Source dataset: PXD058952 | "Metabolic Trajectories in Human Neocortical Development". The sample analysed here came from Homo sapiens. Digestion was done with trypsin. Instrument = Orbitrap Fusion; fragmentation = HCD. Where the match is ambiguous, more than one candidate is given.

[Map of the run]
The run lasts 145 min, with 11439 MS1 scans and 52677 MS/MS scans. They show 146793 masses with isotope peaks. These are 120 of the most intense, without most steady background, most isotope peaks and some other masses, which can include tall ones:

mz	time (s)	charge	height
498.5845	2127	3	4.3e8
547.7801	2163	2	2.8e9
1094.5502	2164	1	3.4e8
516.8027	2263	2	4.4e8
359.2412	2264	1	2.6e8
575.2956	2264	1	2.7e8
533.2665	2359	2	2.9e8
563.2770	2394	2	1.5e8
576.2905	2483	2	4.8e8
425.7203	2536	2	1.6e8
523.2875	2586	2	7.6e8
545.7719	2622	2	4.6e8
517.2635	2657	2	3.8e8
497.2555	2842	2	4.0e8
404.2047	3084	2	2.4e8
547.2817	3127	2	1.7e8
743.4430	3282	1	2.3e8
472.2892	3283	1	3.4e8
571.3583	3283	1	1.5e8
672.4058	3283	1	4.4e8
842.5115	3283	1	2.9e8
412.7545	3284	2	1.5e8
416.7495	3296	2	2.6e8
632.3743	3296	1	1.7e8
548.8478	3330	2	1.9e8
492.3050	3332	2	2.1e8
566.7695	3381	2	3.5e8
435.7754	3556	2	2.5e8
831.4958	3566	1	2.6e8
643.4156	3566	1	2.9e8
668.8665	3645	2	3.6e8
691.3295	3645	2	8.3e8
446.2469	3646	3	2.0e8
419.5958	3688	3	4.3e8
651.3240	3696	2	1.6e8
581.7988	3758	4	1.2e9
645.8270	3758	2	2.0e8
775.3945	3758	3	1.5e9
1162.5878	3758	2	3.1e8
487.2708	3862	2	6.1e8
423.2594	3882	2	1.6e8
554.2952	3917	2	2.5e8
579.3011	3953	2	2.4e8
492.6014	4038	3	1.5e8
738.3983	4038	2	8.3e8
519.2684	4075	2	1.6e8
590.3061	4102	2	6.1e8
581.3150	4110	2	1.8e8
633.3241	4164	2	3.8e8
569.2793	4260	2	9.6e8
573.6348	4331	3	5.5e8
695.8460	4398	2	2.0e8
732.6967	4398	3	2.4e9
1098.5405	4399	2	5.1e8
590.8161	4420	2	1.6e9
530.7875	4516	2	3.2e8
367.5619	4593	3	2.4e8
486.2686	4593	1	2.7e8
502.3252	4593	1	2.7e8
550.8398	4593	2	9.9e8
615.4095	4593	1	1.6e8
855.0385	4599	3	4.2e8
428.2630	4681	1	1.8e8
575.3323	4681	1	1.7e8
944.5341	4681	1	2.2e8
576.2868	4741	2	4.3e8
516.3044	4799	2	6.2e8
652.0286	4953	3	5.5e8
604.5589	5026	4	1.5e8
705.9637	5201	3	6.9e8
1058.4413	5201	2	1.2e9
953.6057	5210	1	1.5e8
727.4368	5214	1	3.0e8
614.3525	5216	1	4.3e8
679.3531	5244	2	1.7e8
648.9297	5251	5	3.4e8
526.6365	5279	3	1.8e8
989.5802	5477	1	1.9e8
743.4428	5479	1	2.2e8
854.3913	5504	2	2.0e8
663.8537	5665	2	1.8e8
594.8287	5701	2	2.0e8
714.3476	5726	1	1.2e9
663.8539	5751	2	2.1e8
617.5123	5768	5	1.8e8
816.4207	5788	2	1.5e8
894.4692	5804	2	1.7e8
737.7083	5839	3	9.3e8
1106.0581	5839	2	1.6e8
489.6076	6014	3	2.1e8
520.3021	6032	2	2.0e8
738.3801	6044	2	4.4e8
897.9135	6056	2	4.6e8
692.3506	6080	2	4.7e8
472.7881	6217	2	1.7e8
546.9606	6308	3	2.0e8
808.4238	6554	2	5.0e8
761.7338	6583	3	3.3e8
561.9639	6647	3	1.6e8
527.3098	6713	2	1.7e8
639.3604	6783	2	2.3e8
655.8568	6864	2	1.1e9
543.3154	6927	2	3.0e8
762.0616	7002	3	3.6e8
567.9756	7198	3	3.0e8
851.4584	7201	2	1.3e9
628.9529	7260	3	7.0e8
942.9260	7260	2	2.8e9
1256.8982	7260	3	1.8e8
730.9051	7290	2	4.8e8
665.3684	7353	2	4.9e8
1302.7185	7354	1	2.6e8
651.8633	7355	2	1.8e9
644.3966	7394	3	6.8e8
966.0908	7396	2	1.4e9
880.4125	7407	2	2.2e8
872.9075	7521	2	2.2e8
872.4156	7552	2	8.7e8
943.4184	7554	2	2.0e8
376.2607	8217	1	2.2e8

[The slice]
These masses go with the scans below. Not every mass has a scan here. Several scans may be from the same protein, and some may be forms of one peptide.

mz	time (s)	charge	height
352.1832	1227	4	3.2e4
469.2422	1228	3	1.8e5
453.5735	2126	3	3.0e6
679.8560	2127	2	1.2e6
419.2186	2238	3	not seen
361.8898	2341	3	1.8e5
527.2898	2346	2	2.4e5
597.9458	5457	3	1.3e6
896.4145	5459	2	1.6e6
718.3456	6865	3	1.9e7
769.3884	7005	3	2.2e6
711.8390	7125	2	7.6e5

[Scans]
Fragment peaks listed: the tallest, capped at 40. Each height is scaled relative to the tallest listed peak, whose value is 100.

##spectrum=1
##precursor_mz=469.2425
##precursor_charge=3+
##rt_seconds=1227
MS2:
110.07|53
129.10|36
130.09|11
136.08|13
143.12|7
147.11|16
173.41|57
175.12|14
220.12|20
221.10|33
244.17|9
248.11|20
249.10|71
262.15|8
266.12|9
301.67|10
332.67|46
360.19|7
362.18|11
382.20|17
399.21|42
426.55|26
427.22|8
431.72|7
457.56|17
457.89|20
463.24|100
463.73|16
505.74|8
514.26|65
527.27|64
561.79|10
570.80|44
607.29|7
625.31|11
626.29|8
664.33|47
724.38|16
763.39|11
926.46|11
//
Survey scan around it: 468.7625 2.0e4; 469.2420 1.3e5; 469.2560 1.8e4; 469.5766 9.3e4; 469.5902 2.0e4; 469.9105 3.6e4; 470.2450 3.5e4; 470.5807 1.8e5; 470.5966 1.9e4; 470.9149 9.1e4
Proposed peptide: QHITYVHQHSR
Match confidence: very strong, 99%
Source protein: DNA replication licensing factor MCM7 (MCM7, P33993)
Ions assigned: 463.24 is prec-H2O³⁺, 249.10 is b2-NH3, 514.26 is y8²⁺, 527.27 is y4, 110.07 is imm H, 664.33 is y5, 332.67 is y5²⁺, 570.80 is y9²⁺, 399.21 is y3, 426.55 is y10³⁺, 248.11 is b2-H2O, 382.20 is y6²⁺, 724.38 is b6-H2O, 463.73 is y7²⁺, 175.12 is y1, 136.08 is imm Y, 926.46 is y7, 763.39 is y6, 625.31 is b5-H2O, 362.18 is b3-NH3, 561.79 is y9-H2O²⁺, 266.12 is b2, 626.29 is b5-NH3, 505.74 is y8-NH3²⁺, 262.15 is y2, 607.29 is b10-H2O²⁺

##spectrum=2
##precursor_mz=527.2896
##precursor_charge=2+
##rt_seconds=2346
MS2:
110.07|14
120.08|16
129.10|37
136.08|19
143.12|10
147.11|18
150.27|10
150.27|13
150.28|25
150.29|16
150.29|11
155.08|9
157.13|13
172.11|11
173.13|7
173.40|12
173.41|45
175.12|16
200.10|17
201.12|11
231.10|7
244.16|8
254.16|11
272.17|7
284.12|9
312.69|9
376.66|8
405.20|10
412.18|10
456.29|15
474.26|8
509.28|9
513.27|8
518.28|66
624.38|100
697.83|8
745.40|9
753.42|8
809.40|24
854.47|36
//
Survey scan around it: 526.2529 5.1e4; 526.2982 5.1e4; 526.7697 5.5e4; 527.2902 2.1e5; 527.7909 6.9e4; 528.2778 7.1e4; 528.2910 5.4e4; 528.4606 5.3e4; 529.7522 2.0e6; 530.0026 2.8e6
Proposed peptide: QATEPAPALR
Match confidence: strong, 90%
Source protein: Protein O-linked-mannose beta-1,4-N-acetylglucosaminyltransferase 2 (POMGNT2, Q8NAT1)
Ions assigned: 624.38 is y6, 518.28 is prec-H2O²⁺, 854.47 is y8, 200.10 is b2, 175.12 is y1, 456.29 is y4, 172.11 is a2, 412.18 is b4-H2O, 312.69 is y6²⁺, 284.12 is b3-NH3, 753.42 is y7, 231.10 is int(TE)

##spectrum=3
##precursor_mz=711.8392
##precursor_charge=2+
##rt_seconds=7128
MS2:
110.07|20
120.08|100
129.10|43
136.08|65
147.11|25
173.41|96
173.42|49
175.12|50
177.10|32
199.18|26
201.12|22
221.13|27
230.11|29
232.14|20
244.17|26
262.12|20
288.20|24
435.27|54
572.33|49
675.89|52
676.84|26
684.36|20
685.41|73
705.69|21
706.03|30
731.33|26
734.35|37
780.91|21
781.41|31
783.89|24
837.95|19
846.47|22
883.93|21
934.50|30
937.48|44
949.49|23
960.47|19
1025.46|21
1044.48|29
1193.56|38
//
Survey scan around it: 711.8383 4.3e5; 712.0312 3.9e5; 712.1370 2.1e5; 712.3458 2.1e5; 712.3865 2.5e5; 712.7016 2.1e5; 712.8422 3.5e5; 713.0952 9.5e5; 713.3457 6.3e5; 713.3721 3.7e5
Proposed peptide: TQDEC[+47.9847]ILHFLR
Match confidence: moderate, 75%
Competing matches: anything else (very weak, 25%)
Source protein: SWI/SNF complex subunit SMARCC2 (SMARCC2, Q8TAQ2) (or a close relative), if the peptide is right
Ions assigned: 120.08 is imm F, 685.41 is y5, 435.27 is y3, 175.12 is y1, 572.33 is y4, 1193.56 is y9, 230.11 is b2, 288.20 is y2, 949.49 is y7, 110.07 is imm H

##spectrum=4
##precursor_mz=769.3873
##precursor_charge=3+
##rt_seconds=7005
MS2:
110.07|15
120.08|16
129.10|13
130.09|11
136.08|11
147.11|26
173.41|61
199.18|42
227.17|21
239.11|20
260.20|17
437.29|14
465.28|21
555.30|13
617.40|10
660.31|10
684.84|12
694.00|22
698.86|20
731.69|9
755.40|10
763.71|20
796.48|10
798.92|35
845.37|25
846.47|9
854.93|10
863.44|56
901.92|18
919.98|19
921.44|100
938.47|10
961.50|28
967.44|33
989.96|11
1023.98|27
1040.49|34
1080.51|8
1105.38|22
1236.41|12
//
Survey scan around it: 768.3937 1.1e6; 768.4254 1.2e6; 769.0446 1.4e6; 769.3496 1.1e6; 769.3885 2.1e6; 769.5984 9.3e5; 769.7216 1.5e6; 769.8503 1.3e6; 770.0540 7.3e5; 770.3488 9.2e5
Proposed peptide: GPGERREGVN[+0.9840]ASVSSDVQSVFK
Match confidence: very weak, 20%
Competing matches: GPGERREGVNASVSSDVQ[+0.9840]SVFK (very weak, 15%); anything else (moderate, 65%)
Too few site-determining ions to place the modification firmly.
Source protein: Splicing factor Cactin (CACTIN, Q8WUQ7), if the peptide is right
Ions assigned under the best match: 921.44 is b9-NH3, 147.11 is y1, 763.71 is prec-NH3³⁺, 120.08 is imm F, 129.10 is y1-H2O, 684.84 is y13²⁺, 130.09 is y1-NH3, 938.47 is b9, 1080.51 is b21²⁺

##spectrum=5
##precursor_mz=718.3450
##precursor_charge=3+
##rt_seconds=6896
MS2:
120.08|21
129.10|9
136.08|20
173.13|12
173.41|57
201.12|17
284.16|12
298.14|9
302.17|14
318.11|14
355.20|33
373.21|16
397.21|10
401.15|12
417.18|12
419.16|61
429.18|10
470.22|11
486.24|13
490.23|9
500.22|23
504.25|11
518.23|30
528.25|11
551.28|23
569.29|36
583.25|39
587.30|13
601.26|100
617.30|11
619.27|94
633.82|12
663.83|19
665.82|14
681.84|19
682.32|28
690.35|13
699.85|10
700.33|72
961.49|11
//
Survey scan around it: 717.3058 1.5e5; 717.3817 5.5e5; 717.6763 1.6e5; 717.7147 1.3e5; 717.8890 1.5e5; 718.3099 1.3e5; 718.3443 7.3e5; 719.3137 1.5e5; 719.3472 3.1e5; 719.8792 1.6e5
Proposed peptide: no confident match

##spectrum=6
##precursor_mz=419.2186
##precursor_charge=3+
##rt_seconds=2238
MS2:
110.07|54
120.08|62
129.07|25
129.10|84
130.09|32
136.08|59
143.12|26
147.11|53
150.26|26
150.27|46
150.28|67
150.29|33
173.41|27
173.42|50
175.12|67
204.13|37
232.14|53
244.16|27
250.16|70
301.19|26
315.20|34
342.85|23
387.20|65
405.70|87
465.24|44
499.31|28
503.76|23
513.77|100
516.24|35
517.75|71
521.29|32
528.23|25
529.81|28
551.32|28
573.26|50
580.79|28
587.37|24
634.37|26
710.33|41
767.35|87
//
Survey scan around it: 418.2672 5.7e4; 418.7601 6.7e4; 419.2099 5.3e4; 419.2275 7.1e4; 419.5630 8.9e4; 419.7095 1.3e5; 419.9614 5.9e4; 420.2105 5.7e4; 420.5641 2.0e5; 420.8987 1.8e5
Proposed peptide: ASAPSLDDPARR
Match confidence: strong, 90%
Source protein: Phospholipid phosphatase-related protein type 3 (PLPPR3, Q6T4P5)
Ions assigned: 513.77 is y9²⁺, 250.16 is y4²⁺, 175.12 is y1, 465.24 is y8²⁺, 499.31 is y4, 342.85 is y9³⁺

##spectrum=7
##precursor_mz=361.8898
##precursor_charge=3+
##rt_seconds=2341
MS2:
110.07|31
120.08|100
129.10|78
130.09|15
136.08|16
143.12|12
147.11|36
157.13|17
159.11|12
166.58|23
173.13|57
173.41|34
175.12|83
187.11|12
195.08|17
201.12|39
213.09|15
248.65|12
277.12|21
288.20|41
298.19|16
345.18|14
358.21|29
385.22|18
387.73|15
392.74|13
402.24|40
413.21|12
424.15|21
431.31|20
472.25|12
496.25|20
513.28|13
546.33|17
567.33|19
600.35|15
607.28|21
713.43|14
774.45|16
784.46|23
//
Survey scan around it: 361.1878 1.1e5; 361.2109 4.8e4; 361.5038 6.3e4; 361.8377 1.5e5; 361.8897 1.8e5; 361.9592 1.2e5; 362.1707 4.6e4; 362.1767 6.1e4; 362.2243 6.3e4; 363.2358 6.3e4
Proposed peptide: VSLALKNPNK
Match confidence: very strong, 99%
Source protein: Vacuolar protein sorting-associated protein 26B (VPS26B, Q4G0F5)
Ions assigned: 129.10 is y1-H2O, 147.11 is y1, 358.21 is y3, 784.46 is y7, 600.35 is y5, 130.09 is y1-NH3, 713.43 is y6, 392.74 is y7²⁺, 159.11 is a2, 187.11 is b2, 472.25 is y4

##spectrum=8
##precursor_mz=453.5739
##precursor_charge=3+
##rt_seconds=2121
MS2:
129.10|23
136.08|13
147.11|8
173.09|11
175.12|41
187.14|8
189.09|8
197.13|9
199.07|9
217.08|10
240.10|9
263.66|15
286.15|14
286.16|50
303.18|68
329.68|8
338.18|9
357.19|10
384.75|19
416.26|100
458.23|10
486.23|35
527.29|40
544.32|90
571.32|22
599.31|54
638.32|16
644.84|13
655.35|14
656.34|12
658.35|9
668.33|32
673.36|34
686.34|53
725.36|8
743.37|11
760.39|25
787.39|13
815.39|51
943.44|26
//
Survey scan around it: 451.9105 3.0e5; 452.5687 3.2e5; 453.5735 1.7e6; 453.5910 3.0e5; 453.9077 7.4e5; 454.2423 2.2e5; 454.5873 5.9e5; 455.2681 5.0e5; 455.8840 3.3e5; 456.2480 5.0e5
Proposed peptide: AERELSEQIQR
Match confidence: very strong, 99%
Source protein: Ezrin (EZR, P15311)
Ions assigned: 416.26 is y3, 544.32 is y4, 303.18 is y2, 599.31 is b5, 686.34 is b6, 815.39 is b7, 175.12 is y1, 527.29 is y4-NH3, 486.23 is b4, 673.36 is y5, 668.33 is b6-H2O, 943.44 is b8, 760.39 is y6, 571.32 is a5, 286.15 is y2-NH3, 655.35 is y5-H2O, 787.39 is a7, 656.34 is y5-NH3, 743.37 is y6-NH3, 173.09 is a2, 458.23 is a4, 217.08 is int(SE), 357.19 is b3, 199.07 is int(SE-H2O), 658.35 is a6, 189.09 is int(SE-CO)

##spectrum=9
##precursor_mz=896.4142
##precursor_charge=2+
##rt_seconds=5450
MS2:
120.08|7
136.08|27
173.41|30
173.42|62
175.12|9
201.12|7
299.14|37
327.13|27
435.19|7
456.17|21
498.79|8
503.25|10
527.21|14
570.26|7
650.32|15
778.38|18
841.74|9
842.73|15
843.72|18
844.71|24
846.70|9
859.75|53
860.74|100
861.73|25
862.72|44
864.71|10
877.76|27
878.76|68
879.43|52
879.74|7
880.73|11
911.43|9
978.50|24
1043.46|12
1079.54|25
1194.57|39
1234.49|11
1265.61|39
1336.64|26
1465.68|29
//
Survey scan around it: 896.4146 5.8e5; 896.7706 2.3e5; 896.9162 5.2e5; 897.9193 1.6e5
Proposed peptide: YYEAADTVTQFDNVR
Match confidence: very strong, 99%
Source protein: SWI/SNF complex subunit SMARCC2 (SMARCC2, Q8TAQ2)
Ions assigned: 879.43 is y7, 1194.57 is y10, 1265.61 is y11, 299.14 is a2, 1465.68 is y13, 327.13 is b2, 136.08 is imm Y, 1336.64 is y12, 1079.54 is y9, 978.50 is y8, 456.17 is b3, 778.38 is y6, 650.32 is y5, 527.21 is b4, 503.25 is y4, 175.12 is y1, 201.12 is int(TV), 435.19 is int(YEAA), 120.08 is imm F

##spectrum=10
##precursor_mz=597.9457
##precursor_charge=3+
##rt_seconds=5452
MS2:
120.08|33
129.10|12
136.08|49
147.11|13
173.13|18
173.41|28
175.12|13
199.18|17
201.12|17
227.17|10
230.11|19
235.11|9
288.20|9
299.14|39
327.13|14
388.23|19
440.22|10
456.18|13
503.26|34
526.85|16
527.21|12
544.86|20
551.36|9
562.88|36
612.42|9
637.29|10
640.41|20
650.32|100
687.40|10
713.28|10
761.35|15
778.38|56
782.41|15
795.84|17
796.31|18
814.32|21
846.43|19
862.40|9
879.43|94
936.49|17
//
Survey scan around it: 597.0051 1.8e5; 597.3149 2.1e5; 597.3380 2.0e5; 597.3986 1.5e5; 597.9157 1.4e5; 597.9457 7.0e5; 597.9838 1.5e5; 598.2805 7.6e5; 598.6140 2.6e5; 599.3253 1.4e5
Same neutral mass as scan 9, at another charge and at about the same time. Recurring here: scan 9's b2, b3, b4, y1, y4, y5, y6 and y7.
Proposed peptide: YYEAADTVTQFDNVR
Match confidence: very strong, 99%
Source protein: SWI/SNF complex subunit SMARCC2 (SMARCC2, Q8TAQ2)
Ions assigned: 650.32 is y5, 879.43 is y7, 778.38 is y6, 136.08 is imm Y, 299.14 is a2, 503.26 is y4, 120.08 is imm F, 814.32 is b7, 388.23 is y3, 230.11 is int(TQ), 796.31 is b7-H2O, 173.13 is int(TV-CO), 201.12 is int(TV), 761.35 is y6-NH3, 327.13 is b2, 456.18 is b3, 175.12 is y1, 527.21 is b4, 440.22 is y7²⁺, 713.28 is b6, 862.40 is y7-NH3

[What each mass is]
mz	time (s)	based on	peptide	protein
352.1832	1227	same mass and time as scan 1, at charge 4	QHITYVHQHSR	MCM7
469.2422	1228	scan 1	QHITYVHQHSR	MCM7
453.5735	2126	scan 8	AERELSEQIQR	EZR
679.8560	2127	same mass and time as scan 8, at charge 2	AERELSEQIQR	EZR
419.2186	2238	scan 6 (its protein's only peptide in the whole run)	ASAPSLDDPARR	PLPPR3 (rests on one peptide)
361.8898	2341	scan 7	VSLALKNPNK	VPS26B
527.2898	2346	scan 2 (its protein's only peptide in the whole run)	QATEPAPALR	POMGNT2 (rests on one peptide)
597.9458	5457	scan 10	YYEAADTVTQFDNVR	SMARCC2
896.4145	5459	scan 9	YYEAADTVTQFDNVR	SMARCC2
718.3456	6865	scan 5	not assigned	-
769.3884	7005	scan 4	GPGERREGVN[+0.9840]ASVSSDVQSVFK (only a guess)	CACTIN, if the peptide is right
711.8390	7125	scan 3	TQDEC[+47.9847]ILHFLR (uncertain)	SMARCC2 (or a close relative), if the peptide is right